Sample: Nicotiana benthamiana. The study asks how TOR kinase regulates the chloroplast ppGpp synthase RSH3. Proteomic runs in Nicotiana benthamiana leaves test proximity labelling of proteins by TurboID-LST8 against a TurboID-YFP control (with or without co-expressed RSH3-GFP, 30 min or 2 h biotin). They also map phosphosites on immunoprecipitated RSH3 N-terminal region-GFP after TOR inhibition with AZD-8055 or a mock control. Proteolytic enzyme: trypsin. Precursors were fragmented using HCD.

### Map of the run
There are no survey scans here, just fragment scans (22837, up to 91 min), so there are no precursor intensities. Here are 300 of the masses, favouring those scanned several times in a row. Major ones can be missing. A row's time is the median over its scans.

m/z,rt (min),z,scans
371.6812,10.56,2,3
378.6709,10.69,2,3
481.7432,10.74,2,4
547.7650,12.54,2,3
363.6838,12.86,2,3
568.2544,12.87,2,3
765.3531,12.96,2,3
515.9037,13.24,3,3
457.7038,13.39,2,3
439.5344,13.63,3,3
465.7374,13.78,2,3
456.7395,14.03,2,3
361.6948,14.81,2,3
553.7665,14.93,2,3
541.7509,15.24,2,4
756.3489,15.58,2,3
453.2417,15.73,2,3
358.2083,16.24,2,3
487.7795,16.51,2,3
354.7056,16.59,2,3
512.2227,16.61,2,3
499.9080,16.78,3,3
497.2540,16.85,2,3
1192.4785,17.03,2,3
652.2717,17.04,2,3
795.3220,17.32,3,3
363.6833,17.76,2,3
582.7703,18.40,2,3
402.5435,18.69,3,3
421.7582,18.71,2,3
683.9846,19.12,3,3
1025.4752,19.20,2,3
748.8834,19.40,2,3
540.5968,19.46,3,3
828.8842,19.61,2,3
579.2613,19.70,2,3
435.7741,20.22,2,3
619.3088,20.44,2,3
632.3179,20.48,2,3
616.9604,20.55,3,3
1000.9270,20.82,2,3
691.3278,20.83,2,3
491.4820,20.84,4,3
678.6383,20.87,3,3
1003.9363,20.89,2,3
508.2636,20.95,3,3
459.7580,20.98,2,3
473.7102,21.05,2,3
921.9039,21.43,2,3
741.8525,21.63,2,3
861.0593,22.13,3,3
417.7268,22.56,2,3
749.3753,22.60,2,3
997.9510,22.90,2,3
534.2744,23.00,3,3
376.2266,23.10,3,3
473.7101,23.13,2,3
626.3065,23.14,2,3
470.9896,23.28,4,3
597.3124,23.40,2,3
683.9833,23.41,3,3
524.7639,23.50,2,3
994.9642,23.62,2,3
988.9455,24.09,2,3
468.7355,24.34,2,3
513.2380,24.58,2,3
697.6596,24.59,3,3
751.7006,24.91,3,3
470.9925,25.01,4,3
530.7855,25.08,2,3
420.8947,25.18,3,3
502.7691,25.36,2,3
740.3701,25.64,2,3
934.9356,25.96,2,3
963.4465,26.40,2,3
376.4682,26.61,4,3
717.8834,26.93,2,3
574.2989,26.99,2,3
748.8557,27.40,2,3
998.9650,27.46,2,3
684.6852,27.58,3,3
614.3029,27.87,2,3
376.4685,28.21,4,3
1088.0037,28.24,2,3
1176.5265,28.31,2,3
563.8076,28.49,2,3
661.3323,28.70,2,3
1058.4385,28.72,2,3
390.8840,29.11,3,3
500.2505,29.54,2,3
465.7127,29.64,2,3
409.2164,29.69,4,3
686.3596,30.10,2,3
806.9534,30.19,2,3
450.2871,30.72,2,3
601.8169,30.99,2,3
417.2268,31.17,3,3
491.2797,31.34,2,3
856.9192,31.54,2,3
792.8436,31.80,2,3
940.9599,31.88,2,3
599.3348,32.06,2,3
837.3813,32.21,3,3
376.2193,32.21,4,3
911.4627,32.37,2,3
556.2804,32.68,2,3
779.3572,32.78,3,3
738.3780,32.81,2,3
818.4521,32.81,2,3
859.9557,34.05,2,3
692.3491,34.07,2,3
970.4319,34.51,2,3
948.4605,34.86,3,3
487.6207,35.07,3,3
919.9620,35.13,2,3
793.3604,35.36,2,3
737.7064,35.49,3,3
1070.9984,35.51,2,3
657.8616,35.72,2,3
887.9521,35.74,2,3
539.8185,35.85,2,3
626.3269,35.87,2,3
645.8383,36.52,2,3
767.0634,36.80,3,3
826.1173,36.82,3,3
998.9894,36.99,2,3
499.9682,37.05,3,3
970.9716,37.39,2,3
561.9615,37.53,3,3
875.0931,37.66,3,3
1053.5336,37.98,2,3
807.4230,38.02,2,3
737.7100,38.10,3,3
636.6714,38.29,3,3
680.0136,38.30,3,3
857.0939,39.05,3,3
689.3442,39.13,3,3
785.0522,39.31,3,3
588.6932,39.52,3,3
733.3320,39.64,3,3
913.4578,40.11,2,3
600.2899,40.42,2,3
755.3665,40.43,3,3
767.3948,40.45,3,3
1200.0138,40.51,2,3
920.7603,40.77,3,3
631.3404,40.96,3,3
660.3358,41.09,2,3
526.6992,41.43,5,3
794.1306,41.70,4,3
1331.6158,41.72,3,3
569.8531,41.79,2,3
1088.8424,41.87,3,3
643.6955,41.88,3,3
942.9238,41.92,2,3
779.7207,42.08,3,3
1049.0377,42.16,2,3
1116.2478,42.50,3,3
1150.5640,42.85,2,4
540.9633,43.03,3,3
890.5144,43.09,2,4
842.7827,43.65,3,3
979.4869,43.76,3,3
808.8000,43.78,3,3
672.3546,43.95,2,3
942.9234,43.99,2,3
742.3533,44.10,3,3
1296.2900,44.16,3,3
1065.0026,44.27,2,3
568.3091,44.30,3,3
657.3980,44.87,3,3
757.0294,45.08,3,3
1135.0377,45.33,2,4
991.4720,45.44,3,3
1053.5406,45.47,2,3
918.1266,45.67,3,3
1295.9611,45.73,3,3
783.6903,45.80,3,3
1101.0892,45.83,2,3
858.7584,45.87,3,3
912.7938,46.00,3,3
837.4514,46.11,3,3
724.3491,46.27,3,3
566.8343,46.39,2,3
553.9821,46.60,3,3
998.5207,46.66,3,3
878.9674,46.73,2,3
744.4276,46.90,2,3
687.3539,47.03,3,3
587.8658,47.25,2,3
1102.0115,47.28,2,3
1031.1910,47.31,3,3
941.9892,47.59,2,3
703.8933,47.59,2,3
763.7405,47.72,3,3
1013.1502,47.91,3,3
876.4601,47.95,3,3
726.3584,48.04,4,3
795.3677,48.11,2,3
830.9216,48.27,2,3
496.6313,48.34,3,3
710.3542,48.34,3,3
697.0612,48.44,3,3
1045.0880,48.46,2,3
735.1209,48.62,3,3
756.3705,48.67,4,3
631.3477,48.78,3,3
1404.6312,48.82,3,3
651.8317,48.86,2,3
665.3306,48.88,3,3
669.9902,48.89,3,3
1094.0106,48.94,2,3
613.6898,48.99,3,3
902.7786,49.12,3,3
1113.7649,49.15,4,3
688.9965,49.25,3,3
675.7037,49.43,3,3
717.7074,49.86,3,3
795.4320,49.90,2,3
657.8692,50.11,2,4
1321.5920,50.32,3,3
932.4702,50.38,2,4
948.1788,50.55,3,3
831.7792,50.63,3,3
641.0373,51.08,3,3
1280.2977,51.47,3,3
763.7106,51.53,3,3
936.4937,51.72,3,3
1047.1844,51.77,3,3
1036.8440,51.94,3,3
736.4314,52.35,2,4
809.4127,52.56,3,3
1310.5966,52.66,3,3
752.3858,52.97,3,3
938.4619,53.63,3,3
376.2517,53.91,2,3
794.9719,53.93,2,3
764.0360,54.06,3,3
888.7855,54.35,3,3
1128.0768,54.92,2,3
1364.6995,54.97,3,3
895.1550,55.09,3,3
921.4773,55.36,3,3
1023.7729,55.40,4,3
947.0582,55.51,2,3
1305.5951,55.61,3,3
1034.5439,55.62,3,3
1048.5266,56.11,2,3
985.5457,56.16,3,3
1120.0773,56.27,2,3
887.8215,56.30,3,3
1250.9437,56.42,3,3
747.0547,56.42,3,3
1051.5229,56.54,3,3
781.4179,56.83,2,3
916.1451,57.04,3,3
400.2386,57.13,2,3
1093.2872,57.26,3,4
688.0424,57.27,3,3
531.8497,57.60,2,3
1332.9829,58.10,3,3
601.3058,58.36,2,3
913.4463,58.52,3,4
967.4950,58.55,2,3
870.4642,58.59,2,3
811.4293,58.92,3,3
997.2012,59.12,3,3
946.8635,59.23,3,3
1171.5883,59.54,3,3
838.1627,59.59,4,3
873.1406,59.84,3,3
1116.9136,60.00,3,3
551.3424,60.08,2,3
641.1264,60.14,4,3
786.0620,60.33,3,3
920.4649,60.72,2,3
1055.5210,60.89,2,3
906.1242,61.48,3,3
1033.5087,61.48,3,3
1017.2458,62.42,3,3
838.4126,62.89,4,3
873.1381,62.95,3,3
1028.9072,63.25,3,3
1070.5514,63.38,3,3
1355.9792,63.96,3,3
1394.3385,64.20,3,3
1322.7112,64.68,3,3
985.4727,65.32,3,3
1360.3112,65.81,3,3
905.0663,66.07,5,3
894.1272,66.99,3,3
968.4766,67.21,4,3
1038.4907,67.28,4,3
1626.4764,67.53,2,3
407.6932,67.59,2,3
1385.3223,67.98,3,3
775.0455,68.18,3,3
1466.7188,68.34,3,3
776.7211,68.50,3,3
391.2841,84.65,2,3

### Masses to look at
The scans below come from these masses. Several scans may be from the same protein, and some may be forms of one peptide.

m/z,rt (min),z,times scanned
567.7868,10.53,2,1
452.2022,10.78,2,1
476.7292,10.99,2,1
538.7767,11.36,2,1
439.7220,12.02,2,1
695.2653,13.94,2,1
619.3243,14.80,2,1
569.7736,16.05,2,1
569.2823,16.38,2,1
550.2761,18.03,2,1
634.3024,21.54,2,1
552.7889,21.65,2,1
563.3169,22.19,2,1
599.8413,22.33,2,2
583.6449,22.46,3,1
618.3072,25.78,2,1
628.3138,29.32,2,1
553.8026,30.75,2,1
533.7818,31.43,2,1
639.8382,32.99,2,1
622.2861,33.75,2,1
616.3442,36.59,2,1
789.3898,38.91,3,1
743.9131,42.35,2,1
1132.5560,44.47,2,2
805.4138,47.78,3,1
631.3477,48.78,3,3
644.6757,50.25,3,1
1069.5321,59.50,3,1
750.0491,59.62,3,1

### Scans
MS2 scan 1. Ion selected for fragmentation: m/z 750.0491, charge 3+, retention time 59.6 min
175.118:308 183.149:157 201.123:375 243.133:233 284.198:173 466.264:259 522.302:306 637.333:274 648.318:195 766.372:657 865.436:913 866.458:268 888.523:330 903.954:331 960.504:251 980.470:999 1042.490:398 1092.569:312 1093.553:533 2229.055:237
Peaks accounted for: y(1) at 175.118 | y(4) at 522.302 | y(5) at 637.333 | y(7) at 865.436 | y(8) at 980.470 | y(9) at 1093.553 | b(2) at 201.123 | b(10) at 1042.490 | IE internal at 243.133
Likeliest peptide: ISVGIEDVNDLIDDLDYALR
Assignment confidence: 0.90
Protein: Cystathionine beta-lyase, chloroplastic (LOC104225853, A0A1U7WBM1, Nicotiana sylvestris)

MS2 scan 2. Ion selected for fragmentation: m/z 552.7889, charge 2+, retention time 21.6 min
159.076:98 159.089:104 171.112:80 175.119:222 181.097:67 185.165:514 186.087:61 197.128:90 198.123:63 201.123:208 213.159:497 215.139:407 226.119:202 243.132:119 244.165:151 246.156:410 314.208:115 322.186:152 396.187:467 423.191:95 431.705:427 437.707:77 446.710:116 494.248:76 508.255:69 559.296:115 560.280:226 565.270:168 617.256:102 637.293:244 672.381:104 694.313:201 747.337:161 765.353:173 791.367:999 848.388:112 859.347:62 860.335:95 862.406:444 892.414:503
Peaks accounted for: y(1) at 175.119 | y(2) at 322.186 | y(4) at 565.270 | y(5) at 694.313 | y(6) at 791.367 | y(6)^2 at 396.187 | y(7) at 892.414 | y(7)^2 at 446.710 | b(2) at 213.159 | b(3) at 314.208 | y(7)-H2O^2 at 437.707 | y(8)-H2O^2 at 494.248 | a(2) at 185.165 | LT-H2O internal at 197.128 | LT internal at 215.139 | PENEF internal at 617.256
Likeliest peptide: VLTPENEFR
Assignment confidence: 0.99
Protein: Clathrin heavy chain (LOC107815448, A0A1S4C6G3, Nicotiana tabacum)

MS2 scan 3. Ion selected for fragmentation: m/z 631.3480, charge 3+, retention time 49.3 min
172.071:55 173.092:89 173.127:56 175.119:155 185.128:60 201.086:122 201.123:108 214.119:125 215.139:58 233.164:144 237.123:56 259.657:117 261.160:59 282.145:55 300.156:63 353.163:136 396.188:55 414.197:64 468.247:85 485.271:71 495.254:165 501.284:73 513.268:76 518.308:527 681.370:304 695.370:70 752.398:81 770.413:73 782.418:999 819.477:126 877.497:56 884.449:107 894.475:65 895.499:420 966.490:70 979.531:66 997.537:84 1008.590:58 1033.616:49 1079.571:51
Peaks accounted for: y(1) at 175.119 | y(4) at 518.308 | y(4)^2 at 259.657 | y(5) at 681.370 | y(6) at 782.418 | y(7) at 895.499 | y(8) at 1008.590 | b(2) at 201.086 | b(3) at 300.156 | b(4) at 414.197 | b(5) at 513.268 | b(8) at 770.413 | b(9) at 884.449 | b(10) at 997.537 | y(4)-NH3 at 501.284 | y(7)-H2O at 877.497 | b(3)-H2O at 282.145 | b(4)-H2O at 396.188 | b(5)-H2O at 495.254 | b(7)-H2O at 695.370 | b(8)-H2O at 752.398 | b(10)-H2O at 979.531 | a(2) at 173.092 | a(5) at 485.271 | GN internal at 172.071 | SL-CO internal at 173.127 | SL internal at 201.123 | VN internal at 214.119 | LT internal at 215.139
Likeliest peptide: EAVNVSLGNLLTYPFVR
Assignment confidence: 0.99
Protein: Carbonic anhydrase, chloroplastic (P27141, Nicotiana tabacum)

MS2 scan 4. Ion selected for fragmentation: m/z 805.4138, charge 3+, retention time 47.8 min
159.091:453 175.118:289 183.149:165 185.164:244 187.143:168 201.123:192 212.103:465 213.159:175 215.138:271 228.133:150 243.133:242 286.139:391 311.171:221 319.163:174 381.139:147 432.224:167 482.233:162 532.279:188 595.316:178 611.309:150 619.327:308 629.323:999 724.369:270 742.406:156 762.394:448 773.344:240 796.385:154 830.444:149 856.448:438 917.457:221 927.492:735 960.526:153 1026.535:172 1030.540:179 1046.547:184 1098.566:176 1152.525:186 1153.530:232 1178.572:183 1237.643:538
Peaks accounted for: y(3) at 319.163 | y(6) at 629.323 | y(7) at 742.406 | y(8) at 856.448 | y(9) at 927.492 | y(12) at 1237.643 | y(12)^2 at 619.327 | b(3) at 286.139 | b(8) at 917.457 | b(9) at 1030.540 | y(6)-H2O at 611.309 | PN internal at 212.103 | IE-CO internal at 215.138 | NL internal at 228.133 | IE internal at 243.133 | PNV internal at 311.171
Likeliest peptide: LGDIEEFILM[Oxidation]PNVANLPNVGDK
Assignment confidence: 0.90
Protein: a variant or close relative of Clathrin heavy chain (LOC107815448, A0A1S4C6G3, Nicotiana tabacum)

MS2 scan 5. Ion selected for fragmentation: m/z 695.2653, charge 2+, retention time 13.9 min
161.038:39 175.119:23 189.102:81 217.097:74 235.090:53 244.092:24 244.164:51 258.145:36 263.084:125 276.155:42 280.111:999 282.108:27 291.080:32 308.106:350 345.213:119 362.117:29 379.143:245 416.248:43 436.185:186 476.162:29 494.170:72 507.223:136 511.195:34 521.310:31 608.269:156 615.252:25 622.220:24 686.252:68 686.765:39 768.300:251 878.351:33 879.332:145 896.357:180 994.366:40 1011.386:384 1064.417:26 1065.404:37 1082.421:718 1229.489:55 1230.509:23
Peaks accounted for: y(2) at 276.155 | y(3) at 436.185 | y(4) at 507.223 | y(5) at 608.269 | y(6) at 768.300 | y(7) at 896.357 | y(8) at 1011.386 | y(9) at 1082.421 | y(10) at 1229.489 | y(10)^2 at 615.252 | b(2) at 308.106 | b(3) at 379.143 | b(4) at 494.170 | y(2)-H2O at 258.145 | y(7)-H2O at 878.351 | y(7)-NH3 at 879.332 | y(8)-NH3 at 994.366 | y(9)-H2O at 1064.417 | y(9)-NH3 at 1065.404 | b(4)-H2O at 476.162 | a(2) at 280.111 | precursor-H2O^2 at 686.252 | DQ internal at 244.092
Likeliest peptide: C[Carbamidomethyl]FADQC[Carbamidomethyl]TAC[Carbamidomethyl]EK
Assignment confidence: 0.99
Protein: Carbonic anhydrase, chloroplastic (P27141, Nicotiana tabacum)

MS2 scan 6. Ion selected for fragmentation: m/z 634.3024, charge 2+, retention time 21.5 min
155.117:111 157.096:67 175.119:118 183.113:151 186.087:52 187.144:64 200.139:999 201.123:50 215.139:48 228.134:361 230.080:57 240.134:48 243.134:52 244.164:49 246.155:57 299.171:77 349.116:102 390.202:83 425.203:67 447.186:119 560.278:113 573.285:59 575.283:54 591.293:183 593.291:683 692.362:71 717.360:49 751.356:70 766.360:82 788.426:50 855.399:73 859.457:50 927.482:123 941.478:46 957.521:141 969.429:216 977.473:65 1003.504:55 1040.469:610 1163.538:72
Peaks accounted for: y(3) at 425.203 | y(5) at 593.291 | y(6) at 692.362 | y(8) at 969.429 | y(9) at 1040.469 | b(2) at 228.134 | b(3) at 299.171 | y(5)-H2O at 575.283 | a(2) at 200.139 | AN internal at 186.087 | ANM[Dioxidation] internal at 349.116 | PAYD internal at 447.186
Likeliest peptide: NIANM[Dioxidation]VPAYDK
Assignment confidence: 0.90
Protein: Carbonic anhydrase, chloroplastic (P27141, Nicotiana tabacum)

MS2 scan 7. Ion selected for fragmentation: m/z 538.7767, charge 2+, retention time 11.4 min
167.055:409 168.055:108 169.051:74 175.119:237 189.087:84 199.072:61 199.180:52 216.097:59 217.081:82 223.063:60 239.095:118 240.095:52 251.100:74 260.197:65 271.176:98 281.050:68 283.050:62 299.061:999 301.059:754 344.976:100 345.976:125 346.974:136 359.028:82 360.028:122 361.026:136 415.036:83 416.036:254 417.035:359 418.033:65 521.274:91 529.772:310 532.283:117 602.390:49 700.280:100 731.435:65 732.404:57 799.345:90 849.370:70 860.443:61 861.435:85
Peaks accounted for: y(2) at 260.197 | y(5) at 602.390 | y(6) at 731.435 | b(2) at 217.081 | b(2)-H2O at 199.072 | b(6)-H2O at 700.280 | b(7)-H2O at 799.345 | a(2) at 189.087 | precursor-H2O^2 at 529.772
Likeliest peptide: ESEEKDVIK
Assignment confidence: 0.90
Protein: Clathrin heavy chain (LOC107815448, A0A1S4C6G3, Nicotiana tabacum)

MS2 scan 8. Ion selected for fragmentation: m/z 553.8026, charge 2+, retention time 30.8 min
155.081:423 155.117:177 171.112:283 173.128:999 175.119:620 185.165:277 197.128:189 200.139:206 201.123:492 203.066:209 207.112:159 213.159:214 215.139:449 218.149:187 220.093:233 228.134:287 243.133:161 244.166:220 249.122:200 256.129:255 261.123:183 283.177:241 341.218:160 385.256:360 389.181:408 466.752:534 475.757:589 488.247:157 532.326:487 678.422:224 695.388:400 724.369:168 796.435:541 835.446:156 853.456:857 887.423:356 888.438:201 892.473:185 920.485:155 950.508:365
Peaks accounted for: y(1) at 175.119 | y(3) at 385.256 | y(4) at 532.326 | y(5) at 695.388 | y(6) at 796.435 | y(7) at 853.456 | y(8) at 950.508 | y(8)^2 at 475.757 | y(7)-H2O at 835.446 | y(8)-H2O^2 at 466.752 | PGT internal at 256.129
Likeliest peptide: GVPGTYFPLR
Assignment confidence: 0.99
Protein: Phospholipase D (NbPLD_beta, A0A0M4UPT2, Nicotiana benthamiana)

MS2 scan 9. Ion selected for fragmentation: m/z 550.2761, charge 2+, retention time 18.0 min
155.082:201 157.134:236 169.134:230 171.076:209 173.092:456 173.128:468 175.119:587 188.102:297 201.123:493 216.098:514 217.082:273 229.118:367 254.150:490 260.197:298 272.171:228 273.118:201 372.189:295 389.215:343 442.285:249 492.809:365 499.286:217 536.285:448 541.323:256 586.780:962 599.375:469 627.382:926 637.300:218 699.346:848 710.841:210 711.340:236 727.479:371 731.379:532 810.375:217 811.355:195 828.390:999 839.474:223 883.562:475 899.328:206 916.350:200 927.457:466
Peaks accounted for: y(3) at 389.215 | y(4) at 536.285 | y(5) at 699.346 | y(6) at 828.390 | y(7) at 927.457 | b(2) at 173.092 | b(6) at 711.340 | y(3)-NH3 at 372.189 | y(6)-H2O at 810.375 | y(6)-NH3 at 811.355 | b(2)-H2O at 155.082 | b(3)-H2O at 254.150
Likeliest peptide: ATVEYFNQK
Assignment confidence: 0.99
Protein: S-norcoclaurine synthase-like (LOC104218203, A0A1U7VX23, Nicotiana sylvestris)

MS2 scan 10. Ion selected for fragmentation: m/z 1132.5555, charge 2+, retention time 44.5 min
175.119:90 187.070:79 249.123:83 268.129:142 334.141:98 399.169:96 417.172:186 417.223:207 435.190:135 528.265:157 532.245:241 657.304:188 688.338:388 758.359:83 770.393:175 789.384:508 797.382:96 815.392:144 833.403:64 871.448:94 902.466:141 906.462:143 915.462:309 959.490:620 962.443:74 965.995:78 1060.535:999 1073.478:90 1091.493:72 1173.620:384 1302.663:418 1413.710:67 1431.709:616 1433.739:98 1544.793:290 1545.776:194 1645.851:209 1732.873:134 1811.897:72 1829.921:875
Peaks accounted for: y(1) at 175.119 | y(3) at 417.223 | y(6) at 688.338 | y(7) at 789.384 | y(8) at 902.466 | y(9) at 959.490 | y(10) at 1060.535 | y(11) at 1173.620 | y(12) at 1302.663 | y(13) at 1431.709 | y(14) at 1544.793 | y(15) at 1645.851 | y(17) at 1829.921 | y(17)^2 at 915.462 | y(18)^2 at 965.995 | b(2) at 187.070 | b(3) at 334.141 | b(4) at 435.190 | b(5) at 532.245 | b(8) at 833.403 | b(9) at 962.443 | b(10) at 1091.493 | b(17) at 1732.873 | y(13)-H2O at 1413.710 | y(17)-H2O at 1811.897 | y(17)-H2O^2 at 906.462 | b(4)-H2O at 417.172 | b(8)-H2O at 815.392 | b(10)-H2O at 1073.478 | FT internal at 249.123 | PSTLE internal at 528.265 | PSTLEE internal at 657.304
Likeliest peptide: EGFTPSTLEEITGLTGVDQNR
Assignment confidence: 0.99
Protein: a variant or close relative of Rubisco accumulation factor 2, chloroplastic-like (LOC104216542, A0A1U7VEY2, Nicotiana sylvestris)

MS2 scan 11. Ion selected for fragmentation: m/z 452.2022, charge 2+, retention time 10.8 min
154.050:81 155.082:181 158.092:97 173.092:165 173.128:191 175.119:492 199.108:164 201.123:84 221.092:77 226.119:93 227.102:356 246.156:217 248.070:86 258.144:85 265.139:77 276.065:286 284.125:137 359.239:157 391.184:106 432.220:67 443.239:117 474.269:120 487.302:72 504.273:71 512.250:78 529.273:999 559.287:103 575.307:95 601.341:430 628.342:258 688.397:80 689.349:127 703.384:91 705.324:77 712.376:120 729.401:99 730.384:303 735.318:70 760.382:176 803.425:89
Peaks accounted for: y(1) at 175.119 | y(3) at 432.220 | y(4) at 529.273 | y(4)^2 at 265.139 | y(5) at 628.342 | b(2) at 276.065 | y(1)-NH3 at 158.092 | y(4)-NH3 at 512.250 | a(2) at 248.070
Likeliest peptide: DC[Carbamidomethyl]VPQER
Assignment confidence: 0.95
Protein: Uncharacterized protein LOC104225218 (LOC104225218, A0A1U7WDF8, Nicotiana sylvestris)
Another precursor seems to contribute: ATQNQLAR/2 at m/z 451.25, with b(2) at 173.092 | y(2) at 246.156 | y(3) at 359.239 | y(4) at 487.302 | y(5) at 601.341 | y(6) at 729.401

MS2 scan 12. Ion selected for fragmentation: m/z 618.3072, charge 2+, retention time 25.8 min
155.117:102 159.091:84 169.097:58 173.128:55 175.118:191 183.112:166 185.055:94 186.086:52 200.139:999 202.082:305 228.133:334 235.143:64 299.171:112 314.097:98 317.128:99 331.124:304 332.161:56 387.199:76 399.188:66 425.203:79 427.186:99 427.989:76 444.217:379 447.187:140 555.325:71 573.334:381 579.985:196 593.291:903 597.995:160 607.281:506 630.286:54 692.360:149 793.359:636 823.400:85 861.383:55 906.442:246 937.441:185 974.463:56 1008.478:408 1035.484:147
Against scan 6, this peptide measures about 31.99 Da lighter. The peaks in common include scan 6's b(2), b(3), y(3), y(5) and y(6). Shifted by that mass: that scan's y(8) to 937.441, y(9) to 1008.478.
Peaks accounted for: y(3) at 425.203 | y(5) at 593.291 | y(6) at 692.360 | y(7) at 823.400 | y(8) at 937.441 | y(9) at 1008.478 | b(2) at 228.133 | b(3) at 299.171 | a(2) at 200.139 | ANM internal at 317.128 | PAY internal at 332.161 | PAYD internal at 447.187
Likeliest peptide: NIANMVPAYDK
Assignment confidence: 0.99
Protein: Carbonic anhydrase, chloroplastic (P27141, Nicotiana tabacum)

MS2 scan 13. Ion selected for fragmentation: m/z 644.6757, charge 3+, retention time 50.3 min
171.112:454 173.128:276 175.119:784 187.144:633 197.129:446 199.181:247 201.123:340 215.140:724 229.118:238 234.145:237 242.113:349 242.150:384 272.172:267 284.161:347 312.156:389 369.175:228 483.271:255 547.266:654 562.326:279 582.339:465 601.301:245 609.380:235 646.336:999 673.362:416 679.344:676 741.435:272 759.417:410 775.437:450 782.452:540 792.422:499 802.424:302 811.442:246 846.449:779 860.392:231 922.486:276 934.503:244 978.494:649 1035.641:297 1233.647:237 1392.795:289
Peaks accounted for: y(1) at 175.119 | y(2) at 272.172 | y(4) at 547.266 | y(5) at 646.336 | y(6) at 759.417 | y(7) at 846.449 | b(9) at 860.392 | y(4)-CH4SO at 483.271 | y(5)-CH4SO at 582.339 | y(7)-CH4SO at 782.452 | y(17)-NH3^2 at 922.486 | b(3)-H2O at 242.113
Likeliest peptide: ASTLDGLDSLLSIVQM[Oxidation]PR
Assignment confidence: 0.90
Protein: phosphoribosylaminoimidazole carboxylase (LOC104210402, A0A1U7UXY1, Nicotiana sylvestris)

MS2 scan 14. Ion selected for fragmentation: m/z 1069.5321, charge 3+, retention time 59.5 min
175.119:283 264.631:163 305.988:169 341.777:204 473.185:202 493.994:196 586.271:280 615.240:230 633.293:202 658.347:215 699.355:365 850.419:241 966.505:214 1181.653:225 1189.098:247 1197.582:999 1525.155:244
Peaks accounted for: y(1) at 175.119 | y(20)^2 at 1197.582 | b(4) at 473.185 | b(5) at 586.271 | b(6) at 699.355
Likeliest peptide: ELDDIIIPPSPVMYLDDSETWNVQLFR isolated at M+1
Assignment confidence: 0.60
Other contenders: none of these 0.40
Protein: Phospholipase D (NbPLD_alpha, A0A0M3VGN3, Nicotiana benthamiana), if the peptide is right

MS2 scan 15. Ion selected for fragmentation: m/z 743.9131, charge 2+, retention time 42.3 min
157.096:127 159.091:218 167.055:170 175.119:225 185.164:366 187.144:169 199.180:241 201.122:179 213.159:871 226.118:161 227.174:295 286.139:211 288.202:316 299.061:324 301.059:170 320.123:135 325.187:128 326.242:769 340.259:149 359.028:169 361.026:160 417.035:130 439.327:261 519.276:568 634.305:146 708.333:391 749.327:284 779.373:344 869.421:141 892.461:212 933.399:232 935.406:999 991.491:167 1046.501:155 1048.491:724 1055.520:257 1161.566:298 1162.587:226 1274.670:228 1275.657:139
Peaks accounted for: y(5) at 519.276 | y(6) at 634.305 | y(7) at 749.327 | y(8) at 935.406 | y(9) at 1048.491 | y(10) at 1161.566 | y(11) at 1274.670 | b(2) at 213.159 | b(3) at 326.242 | b(4) at 439.327 | a(2) at 185.164 | LL-CO internal at 199.180 | LL internal at 227.174 | PTS internal at 286.139 | LLL internal at 340.259 | Imm-W at 159.091
Likeliest peptide: VLLLIWDDPTSSK
Assignment confidence: 0.99
Protein: Phospholipase D (NbPLD_beta, A0A0M4UPT2, Nicotiana benthamiana)

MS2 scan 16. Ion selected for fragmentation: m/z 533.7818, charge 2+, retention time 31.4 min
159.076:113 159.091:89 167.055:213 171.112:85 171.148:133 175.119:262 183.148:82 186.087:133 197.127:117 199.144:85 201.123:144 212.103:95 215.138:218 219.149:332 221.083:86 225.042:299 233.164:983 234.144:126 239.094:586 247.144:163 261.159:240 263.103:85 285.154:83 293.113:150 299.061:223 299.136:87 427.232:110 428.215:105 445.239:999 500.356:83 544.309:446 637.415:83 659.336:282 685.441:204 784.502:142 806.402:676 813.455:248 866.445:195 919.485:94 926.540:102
Peaks accounted for: y(2) at 234.144 | y(4) at 445.239 | y(5) at 544.309 | y(6) at 659.336 | y(7) at 806.402 | y(8) at 919.485 | b(2) at 261.159 | y(4)-H2O at 427.232 | y(4)-NH3 at 428.215 | a(2) at 233.164 | VP internal at 197.127 | PN internal at 212.103 | FD internal at 263.103 | PNS internal at 299.136
Likeliest peptide: FLFDVPNSK
Assignment confidence: 0.99
Protein: a variant or close relative of Protein ASPARTIC PROTEASE IN GUARD CELL 2 (LOC104227595, A0A1U7WVA9, Nicotiana sylvestris)

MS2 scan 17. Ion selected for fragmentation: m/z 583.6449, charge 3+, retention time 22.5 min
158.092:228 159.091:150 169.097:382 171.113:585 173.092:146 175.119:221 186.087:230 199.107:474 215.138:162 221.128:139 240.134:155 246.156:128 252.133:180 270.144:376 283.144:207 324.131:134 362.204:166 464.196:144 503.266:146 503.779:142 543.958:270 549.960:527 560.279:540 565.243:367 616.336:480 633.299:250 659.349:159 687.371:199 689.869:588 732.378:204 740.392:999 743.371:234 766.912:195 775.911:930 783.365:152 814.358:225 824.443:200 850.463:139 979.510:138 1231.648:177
Peaks accounted for: y(3) at 362.204 | y(6) at 687.371 | y(11)^2 at 616.336 | y(12)^2 at 689.869 | y(13)^2 at 740.392 | y(14)^2 at 775.911 | y(15)^2 at 824.443 | y(15)^3 at 549.960 | b(2) at 199.107 | b(3) at 270.144 | y(3)-NH3^2 at 173.092 | y(14)-H2O^2 at 766.912 | b(3)-H2O at 252.133 | a(2) at 171.113 | PA internal at 169.097
Likeliest peptide: TPATFSTSLRPEVSQK
Assignment confidence: 0.90
Protein: NADH dehydrogenase [ubiquinone] iron-sulfur protein 1, mitochondrial (LOC104211220, A0A1U7UR17, Nicotiana sylvestris)

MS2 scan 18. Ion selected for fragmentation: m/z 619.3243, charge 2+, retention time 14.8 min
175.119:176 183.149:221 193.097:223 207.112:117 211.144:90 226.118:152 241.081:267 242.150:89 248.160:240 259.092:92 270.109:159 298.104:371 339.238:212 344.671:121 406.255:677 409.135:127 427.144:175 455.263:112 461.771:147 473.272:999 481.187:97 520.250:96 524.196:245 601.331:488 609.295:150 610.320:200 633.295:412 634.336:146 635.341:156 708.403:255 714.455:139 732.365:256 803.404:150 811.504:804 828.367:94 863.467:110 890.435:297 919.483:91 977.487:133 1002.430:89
Peaks accounted for: y(2) at 248.160 | y(4) at 473.272 | y(6) at 714.455 | y(7) at 811.504 | y(7)^2 at 406.255 | b(3) at 298.104 | b(4) at 427.144 | b(5) at 524.196 | y(4)-H2O at 455.263 | y(8)-H2O^2 at 461.771 | b(4)-H2O at 409.135 | a(3) at 270.109 | precursor-H2O^2 at 610.320 | PL-CO internal at 183.149 | PL internal at 211.144 | PQ internal at 226.118 | EE-H2O internal at 241.081 | EE internal at 259.092 | PLK internal at 339.238
Likeliest peptide: [Gln->pyro-Glu]-QGEEPLKPQTK
Assignment confidence: 0.99
Protein: Protein NOI4-like (LOC107803671, A0A1S4B268, Nicotiana tabacum)

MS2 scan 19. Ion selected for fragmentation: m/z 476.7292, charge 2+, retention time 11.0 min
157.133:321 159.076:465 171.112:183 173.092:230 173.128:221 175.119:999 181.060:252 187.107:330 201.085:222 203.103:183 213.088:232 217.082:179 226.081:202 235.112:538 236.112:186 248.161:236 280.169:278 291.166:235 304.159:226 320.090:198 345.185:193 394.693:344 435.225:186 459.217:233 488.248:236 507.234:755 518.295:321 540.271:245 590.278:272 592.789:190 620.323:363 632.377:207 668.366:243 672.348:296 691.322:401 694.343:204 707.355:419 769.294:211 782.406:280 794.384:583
Peaks accounted for: y(1) at 175.119 | y(4) at 507.234 | y(5) at 620.323 | y(6) at 707.355 | y(7) at 794.384 | b(2) at 159.076
Likeliest peptide: ASSSLTC[Carbamidomethyl]AR
Assignment confidence: 0.99
Protein: Uncharacterized protein LOC104238148 isoform X1 (LOC104238148, A0A1U7XUZ3, Nicotiana sylvestris)

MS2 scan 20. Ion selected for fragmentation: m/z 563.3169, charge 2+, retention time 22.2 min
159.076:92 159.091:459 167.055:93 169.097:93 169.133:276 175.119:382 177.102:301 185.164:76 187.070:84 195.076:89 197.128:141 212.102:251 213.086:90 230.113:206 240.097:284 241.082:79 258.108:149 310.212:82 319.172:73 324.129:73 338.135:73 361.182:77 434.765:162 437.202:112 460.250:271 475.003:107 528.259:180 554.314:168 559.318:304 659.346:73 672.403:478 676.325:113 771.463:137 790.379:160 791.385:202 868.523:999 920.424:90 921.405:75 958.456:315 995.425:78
Peaks accounted for: y(1) at 175.119 | y(3) at 361.182 | y(4) at 460.250 | y(5) at 559.318 | y(6) at 672.403 | y(7) at 771.463 | y(8) at 868.523 | y(8)^2 at 434.765 | b(2) at 258.108 | b(2)-H2O at 240.097 | b(2)-NH3 at 241.082 | b(3)-NH3 at 338.135 | b(4)-NH3 at 437.202 | a(2) at 230.113 | precursor-H2O^2 at 554.314 | AD-CO internal at 159.076 | PV-CO internal at 169.133 | AD internal at 187.070 | PV internal at 197.128 | PVL internal at 310.212
Likeliest peptide: QEPVLVVADR
Assignment confidence: 0.99
Protein: Rubisco accumulation factor 2, chloroplastic-like (LOC104216542, A0A1U7VEY2, Nicotiana sylvestris)

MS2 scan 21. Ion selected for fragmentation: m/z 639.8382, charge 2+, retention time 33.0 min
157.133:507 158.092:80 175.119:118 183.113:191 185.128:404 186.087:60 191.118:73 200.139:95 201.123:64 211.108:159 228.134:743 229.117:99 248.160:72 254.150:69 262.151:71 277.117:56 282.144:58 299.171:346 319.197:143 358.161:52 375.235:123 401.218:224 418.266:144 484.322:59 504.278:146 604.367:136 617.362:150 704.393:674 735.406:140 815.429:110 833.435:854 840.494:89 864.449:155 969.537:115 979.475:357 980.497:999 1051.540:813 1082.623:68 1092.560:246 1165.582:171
Peaks accounted for: y(1) at 175.119 | y(2) at 262.151 | y(3) at 375.235 | y(4) at 504.278 | y(5) at 617.362 | y(6) at 704.393 | y(7) at 833.435 | y(8) at 980.497 | y(9) at 1051.540 | y(10) at 1165.582 | b(2) at 228.134 | b(3) at 299.171 | y(1)-NH3 at 158.092 | y(7)-H2O at 815.429 | b(2)-NH3 at 211.108 | b(3)-NH3 at 282.144 | a(2) at 200.139 | SL-H2O internal at 183.113 | NA internal at 186.087 | SL internal at 201.123 | FE internal at 277.117
Likeliest peptide: LNAFESLELSR
Assignment confidence: 0.99
Protein: Clathrin heavy chain (LOC107815448, A0A1S4C6G3, Nicotiana tabacum)

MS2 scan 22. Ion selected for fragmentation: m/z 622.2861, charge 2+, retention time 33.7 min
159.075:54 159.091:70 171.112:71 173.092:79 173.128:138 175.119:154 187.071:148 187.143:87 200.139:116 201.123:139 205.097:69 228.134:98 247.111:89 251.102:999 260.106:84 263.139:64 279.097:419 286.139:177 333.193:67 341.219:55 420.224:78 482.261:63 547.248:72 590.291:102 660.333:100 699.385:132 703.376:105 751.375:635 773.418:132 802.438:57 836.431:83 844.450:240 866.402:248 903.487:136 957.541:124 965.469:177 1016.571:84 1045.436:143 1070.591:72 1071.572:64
Peaks accounted for: y(2) at 333.193 | y(3) at 420.224 | y(6) at 751.375 | y(7) at 866.402 | y(8) at 965.469 | b(2) at 279.097 | a(2) at 251.102 | YV internal at 263.139 | Imm-W at 159.091
Likeliest peptide: DYVDPSFSWK
Assignment confidence: 0.99
Protein: Probable rhamnose biosynthetic enzyme 1 (LOC104217794, A0A1U7VN86, Nicotiana sylvestris)

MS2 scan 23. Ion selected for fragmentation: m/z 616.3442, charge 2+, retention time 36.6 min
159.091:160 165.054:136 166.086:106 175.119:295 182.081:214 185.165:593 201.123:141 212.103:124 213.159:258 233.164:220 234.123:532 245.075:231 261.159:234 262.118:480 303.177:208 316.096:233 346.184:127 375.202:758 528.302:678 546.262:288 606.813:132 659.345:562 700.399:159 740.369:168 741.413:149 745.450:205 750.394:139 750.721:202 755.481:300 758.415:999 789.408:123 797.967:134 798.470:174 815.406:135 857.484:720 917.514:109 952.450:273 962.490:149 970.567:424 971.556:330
Peaks accounted for: y(1) at 175.119 | y(3) at 346.184 | y(5) at 546.262 | y(6) at 659.345 | y(7) at 758.415 | y(8) at 857.484 | y(9) at 970.567 | b(2) at 262.118 | b(3) at 375.202 | a(2) at 234.123 | LV-CO internal at 185.165 | LV internal at 213.159 | FL-CO internal at 233.164 | FL internal at 261.159
Likeliest peptide: NFLVVLAENGR
Assignment confidence: 0.99
Protein: ATP synthase subunit O, mitochondrial (LOC104210943, A0A1U7UVI9, Nicotiana sylvestris)

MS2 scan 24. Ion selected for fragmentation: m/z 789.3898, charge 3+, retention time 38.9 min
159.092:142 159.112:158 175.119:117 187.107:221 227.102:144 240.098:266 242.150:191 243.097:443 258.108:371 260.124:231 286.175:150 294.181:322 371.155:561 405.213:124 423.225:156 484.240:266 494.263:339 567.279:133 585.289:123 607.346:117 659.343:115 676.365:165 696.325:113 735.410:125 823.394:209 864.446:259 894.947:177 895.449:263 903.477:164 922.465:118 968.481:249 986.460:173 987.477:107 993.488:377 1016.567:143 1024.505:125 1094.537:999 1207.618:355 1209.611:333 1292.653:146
Peaks accounted for: y(1) at 175.119 | y(6) at 676.365 | y(7) at 823.394 | y(8) at 986.460 | b(2) at 187.107 | y(6)-NH3 at 659.343 | y(8)-CH4SO at 922.465 | a(2) at 159.112
Likeliest peptide: VSSTPFTPAVENFYM[Oxidation]TDAITR isolated at M+3
Assignment confidence: 0.85
Other contenders: none of these 0.15
Protein: NADH dehydrogenase [ubiquinone] iron-sulfur protein 1, mitochondrial (LOC104211220, A0A1U7UR17, Nicotiana sylvestris)

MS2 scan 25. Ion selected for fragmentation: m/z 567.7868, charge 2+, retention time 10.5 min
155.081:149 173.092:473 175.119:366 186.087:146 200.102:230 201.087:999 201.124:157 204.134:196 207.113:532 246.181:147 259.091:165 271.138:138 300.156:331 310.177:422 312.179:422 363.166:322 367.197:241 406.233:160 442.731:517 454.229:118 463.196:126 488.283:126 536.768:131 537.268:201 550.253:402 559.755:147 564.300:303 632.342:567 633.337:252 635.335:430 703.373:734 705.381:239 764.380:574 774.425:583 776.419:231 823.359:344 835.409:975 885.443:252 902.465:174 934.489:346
Peaks accounted for: y(4) at 406.233 | y(6) at 564.300 | y(7) at 635.335 | y(8) at 764.380 | y(9) at 835.409 | y(10) at 934.489 | b(2) at 201.087 | b(3) at 300.156 | a(2) at 173.092
Likeliest peptide: AEVAEAGTTASK
Assignment confidence: 0.99
Protein: Auxin transport protein BIG isoform X1 (LOC107802006, A0AC58T0U8, Nicotiana tabacum)

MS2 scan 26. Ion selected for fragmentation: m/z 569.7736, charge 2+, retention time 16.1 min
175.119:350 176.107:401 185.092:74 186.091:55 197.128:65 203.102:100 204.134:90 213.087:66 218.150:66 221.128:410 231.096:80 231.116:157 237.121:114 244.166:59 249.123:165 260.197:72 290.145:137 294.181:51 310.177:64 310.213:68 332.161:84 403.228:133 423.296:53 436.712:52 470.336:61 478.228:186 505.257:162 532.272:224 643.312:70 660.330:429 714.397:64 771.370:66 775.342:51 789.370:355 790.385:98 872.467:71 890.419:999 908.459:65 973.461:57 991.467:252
Peaks accounted for: y(1) at 175.119 | y(2) at 290.145 | y(3) at 403.228 | y(4) at 532.272 | y(5) at 660.330 | y(6) at 789.370 | y(7) at 890.419 | y(8) at 991.467 | b(2) at 249.123 | y(7)-H2O^2 at 436.712 | y(8)-H2O at 973.461 | b(3)-H2O at 332.161 | a(2) at 221.128 | TT-H2O internal at 185.092 | TT internal at 203.102 | TE-H2O internal at 213.087 | TE internal at 231.096
Likeliest peptide: FTTEQEIDR
Assignment confidence: 0.99
Protein: cysteine desulfurase (LOC104239622, A0A1U7XKM0, Nicotiana sylvestris)

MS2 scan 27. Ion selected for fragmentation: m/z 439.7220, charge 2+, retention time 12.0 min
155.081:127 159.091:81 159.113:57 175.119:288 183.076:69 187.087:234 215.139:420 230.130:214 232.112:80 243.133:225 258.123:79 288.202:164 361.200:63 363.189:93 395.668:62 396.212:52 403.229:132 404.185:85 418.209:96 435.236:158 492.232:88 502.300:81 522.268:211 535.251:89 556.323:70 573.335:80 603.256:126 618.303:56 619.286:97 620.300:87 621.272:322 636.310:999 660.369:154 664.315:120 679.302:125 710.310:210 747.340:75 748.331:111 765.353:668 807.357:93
Peaks accounted for: y(1) at 175.119 | y(3) at 435.236 | y(4) at 522.268 | y(5) at 636.310 | y(6) at 765.353 | b(2) at 243.133 | y(3)-NH3 at 418.209 | y(5)-H2O at 618.303 | y(5)-NH3 at 619.286 | y(6)-H2O at 747.340 | y(6)-NH3 at 748.331 | a(2) at 215.139
Likeliest peptide: IENSPYR
Assignment confidence: 0.99
Protein: Transmembrane 9 superfamily member (LOC104225595, A0A1U7W6T4, Nicotiana sylvestris)

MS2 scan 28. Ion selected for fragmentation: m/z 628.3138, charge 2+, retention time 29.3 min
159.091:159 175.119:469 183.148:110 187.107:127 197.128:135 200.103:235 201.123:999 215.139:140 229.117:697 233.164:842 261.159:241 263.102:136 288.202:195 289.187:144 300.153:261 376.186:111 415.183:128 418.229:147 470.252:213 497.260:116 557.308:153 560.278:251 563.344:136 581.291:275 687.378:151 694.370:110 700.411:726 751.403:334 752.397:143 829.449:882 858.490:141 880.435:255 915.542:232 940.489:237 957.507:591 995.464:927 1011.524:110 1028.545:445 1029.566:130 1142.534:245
Peaks accounted for: y(3) at 289.187 | y(4) at 418.229 | y(5) at 581.291 | y(6) at 694.370 | y(7) at 751.403 | y(8) at 880.435 | y(9) at 995.464 | y(10) at 1142.534 | b(2) at 261.159 | b(3) at 376.186 | y(2)-NH3 at 201.123 | a(2) at 233.164 | EGL internal at 300.153 | DEGL internal at 415.183
Likeliest peptide: LFDEGLYEAAK
Assignment confidence: 0.99
Protein: a variant or close relative of Clathrin heavy chain (LOC107815448, A0A1S4C6G3, Nicotiana tabacum)

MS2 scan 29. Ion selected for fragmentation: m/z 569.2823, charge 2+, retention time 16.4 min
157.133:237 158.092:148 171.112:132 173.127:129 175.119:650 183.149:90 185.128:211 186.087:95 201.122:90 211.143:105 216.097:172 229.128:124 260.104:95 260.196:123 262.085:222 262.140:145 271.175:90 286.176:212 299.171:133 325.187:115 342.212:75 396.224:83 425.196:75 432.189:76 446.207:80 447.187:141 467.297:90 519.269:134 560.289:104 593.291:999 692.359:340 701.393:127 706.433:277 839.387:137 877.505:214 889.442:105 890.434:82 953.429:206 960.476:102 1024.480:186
Compared with scan 12, the neutral mass is about 98.05 Da lighter. Recurring here: that scan's y(3), y(5) and y(6). Shifted by that mass: scan 12's y(8) to 839.387 (y(7) here).
Peaks accounted for: y(2) at 262.140 | y(3) at 425.196 | y(5) at 593.291 | y(6) at 692.359 | y(7) at 839.387 | y(8) at 953.429 | y(9) at 1024.480 | b(2) at 185.128 | b(3) at 299.171 | b(4) at 446.207 | y(8)-CH4SO at 889.442 | y(9)-CH4SO at 960.476 | a(2) at 157.133 | a(3) at 271.175 | AN-CO internal at 158.092 | AN internal at 186.087 | NM[Oxidation] internal at 262.085 | ANM[Oxidation]V internal at 432.189 | PAYD internal at 447.187
Likeliest peptide: IANM[Oxidation]VPAYDK
Assignment confidence: 0.99
Protein: Carbonic anhydrase, chloroplastic (P27141, Nicotiana tabacum)

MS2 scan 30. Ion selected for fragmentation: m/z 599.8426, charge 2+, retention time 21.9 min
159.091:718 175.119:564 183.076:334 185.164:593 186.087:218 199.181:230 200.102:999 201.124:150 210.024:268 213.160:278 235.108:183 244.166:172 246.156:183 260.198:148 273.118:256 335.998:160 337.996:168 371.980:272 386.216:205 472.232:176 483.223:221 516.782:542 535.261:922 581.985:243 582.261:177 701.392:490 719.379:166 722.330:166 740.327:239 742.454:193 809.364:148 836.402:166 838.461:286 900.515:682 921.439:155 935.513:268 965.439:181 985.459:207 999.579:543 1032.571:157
Peaks accounted for: y(2) at 244.166 | y(7) at 742.454 | y(9) at 900.515 | y(10) at 999.579 | b(2) at 200.102 | b(2)-NH3 at 183.076 | NAS internal at 273.118
Likeliest peptide: AQVSALINASPK
Assignment confidence: 0.90
Protein: cysteine desulfurase (LOC104239622, A0A1U7XKM0, Nicotiana sylvestris)

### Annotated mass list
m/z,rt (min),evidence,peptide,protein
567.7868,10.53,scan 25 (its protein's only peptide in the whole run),AEVAEAGTTASK,Auxin transport protein BIG isoform X1 (A0AC58T0U8) (rests on one peptide)
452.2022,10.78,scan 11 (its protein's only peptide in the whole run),DC[Carbamidomethyl]VPQER,Uncharacterized protein LOC104225218 (A0A1U7WDF8) (rests on one peptide)
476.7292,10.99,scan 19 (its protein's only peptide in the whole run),ASSSLTC[Carbamidomethyl]AR,Uncharacterized protein LOC104238148 isoform X1 (A0A1U7XUZ3) (rests on one peptide)
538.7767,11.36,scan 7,ESEEKDVIK,Clathrin heavy chain (A0A1S4C6G3)
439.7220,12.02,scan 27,IENSPYR,Transmembrane 9 superfamily member (A0A1U7W6T4)
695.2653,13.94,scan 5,C[Carbamidomethyl]FADQC[Carbamidomethyl]TAC[Carbamidomethyl]EK,"Carbonic anhydrase, chloroplastic (P27141)"
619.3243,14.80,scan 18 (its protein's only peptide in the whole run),[Gln->pyro-Glu]-QGEEPLKPQTK,Protein NOI4-like (A0A1S4B268) (rests on one peptide)
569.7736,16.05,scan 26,FTTEQEIDR,cysteine desulfurase (A0A1U7XKM0)
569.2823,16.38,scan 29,IANM[Oxidation]VPAYDK,"Carbonic anhydrase, chloroplastic (P27141)"
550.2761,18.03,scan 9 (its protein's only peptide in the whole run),ATVEYFNQK,S-norcoclaurine synthase-like (A0A1U7VX23) (rests on one peptide)
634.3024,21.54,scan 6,NIANM[Dioxidation]VPAYDK,"Carbonic anhydrase, chloroplastic (P27141)"
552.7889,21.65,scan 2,VLTPENEFR,Clathrin heavy chain (A0A1S4C6G3)
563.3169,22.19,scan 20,QEPVLVVADR,"Rubisco accumulation factor 2, chloroplastic-like (A0A1U7VEY2)"
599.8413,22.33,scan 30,AQVSALINASPK,cysteine desulfurase (A0A1U7XKM0)
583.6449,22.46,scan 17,TPATFSTSLRPEVSQK,"NADH dehydrogenase [ubiquinone] iron-sulfur protein 1, mitochondrial (A0A1U7UR17)"
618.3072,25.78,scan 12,NIANMVPAYDK,"Carbonic anhydrase, chloroplastic (P27141)"
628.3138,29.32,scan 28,LFDEGLYEAAK,a variant or close relative of Clathrin heavy chain (A0A1S4C6G3)
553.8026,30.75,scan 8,GVPGTYFPLR,Phospholipase D (A0A0M4UPT2)
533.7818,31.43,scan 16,FLFDVPNSK,a variant or close relative of Protein ASPARTIC PROTEASE IN GUARD CELL 2 (A0A1U7WVA9)
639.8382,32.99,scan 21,LNAFESLELSR,Clathrin heavy chain (A0A1S4C6G3)
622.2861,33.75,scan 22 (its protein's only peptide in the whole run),DYVDPSFSWK,Probable rhamnose biosynthetic enzyme 1 (A0A1U7VN86) (rests on one peptide)
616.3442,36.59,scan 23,NFLVVLAENGR,"ATP synthase subunit O, mitochondrial (A0A1U7UVI9)"
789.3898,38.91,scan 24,VSSTPFTPAVENFYM[Oxidation]TDAITR isolated at M+3,"NADH dehydrogenase [ubiquinone] iron-sulfur protein 1, mitochondrial (A0A1U7UR17)"
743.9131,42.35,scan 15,VLLLIWDDPTSSK,Phospholipase D (A0A0M4UPT2)
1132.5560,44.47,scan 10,EGFTPSTLEEITGLTGVDQNR,"a variant or close relative of Rubisco accumulation factor 2, chloroplastic-like (A0A1U7VEY2)"
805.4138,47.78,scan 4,LGDIEEFILM[Oxidation]PNVANLPNVGDK,a variant or close relative of Clathrin heavy chain (A0A1S4C6G3)
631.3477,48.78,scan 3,EAVNVSLGNLLTYPFVR,"Carbonic anhydrase, chloroplastic (P27141)"
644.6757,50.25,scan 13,ASTLDGLDSLLSIVQM[Oxidation]PR,phosphoribosylaminoimidazole carboxylase (A0A1U7UXY1)
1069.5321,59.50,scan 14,ELDDIIIPPSPVMYLDDSETWNVQLFR isolated at M+1 (uncertain),"Phospholipase D (A0A0M3VGN3), if the peptide is right"
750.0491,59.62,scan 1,ISVGIEDVNDLIDDLDYALR,"Cystathionine beta-lyase, chloroplastic (A0A1U7WBM1)"

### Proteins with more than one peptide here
- Scans 2, 4, 7, 21 and 28: 5 peptides of Clathrin heavy chain (LOC107815448, A0A1S4C6G3, Nicotiana tabacum) or of its close relatives.
- Scans 3, 5, 6, 12 and 29: 4 peptides of Carbonic anhydrase, chloroplastic (P27141, Nicotiana tabacum). These scans cover residues 175-185 and 257-284 of its 321 residues.
- Scans 8 and 15: 2 peptides of Phospholipase D (NbPLD_beta, A0A0M4UPT2, Nicotiana benthamiana). These scans cover residues 201-210 and 298-310 of its 830 residues.
- Scans 10 and 20: 2 peptides of Rubisco accumulation factor 2, chloroplastic-like (LOC104216542, A0A1U7VEY2, Nicotiana sylvestris) or of its close relatives.
- Scans 17 and 24: 2 peptides of NADH dehydrogenase [ubiquinone] iron-sulfur protein 1, mitochondrial (LOC104211220, A0A1U7UR17, Nicotiana sylvestris). These scans cover residues 689-725 of its 739 residues.
- Scans 26 and 30: 2 peptides of cysteine desulfurase (LOC104239622, A0A1U7XKM0, Nicotiana sylvestris). These scans cover residues 107-118 and 412-420 of its 456 residues.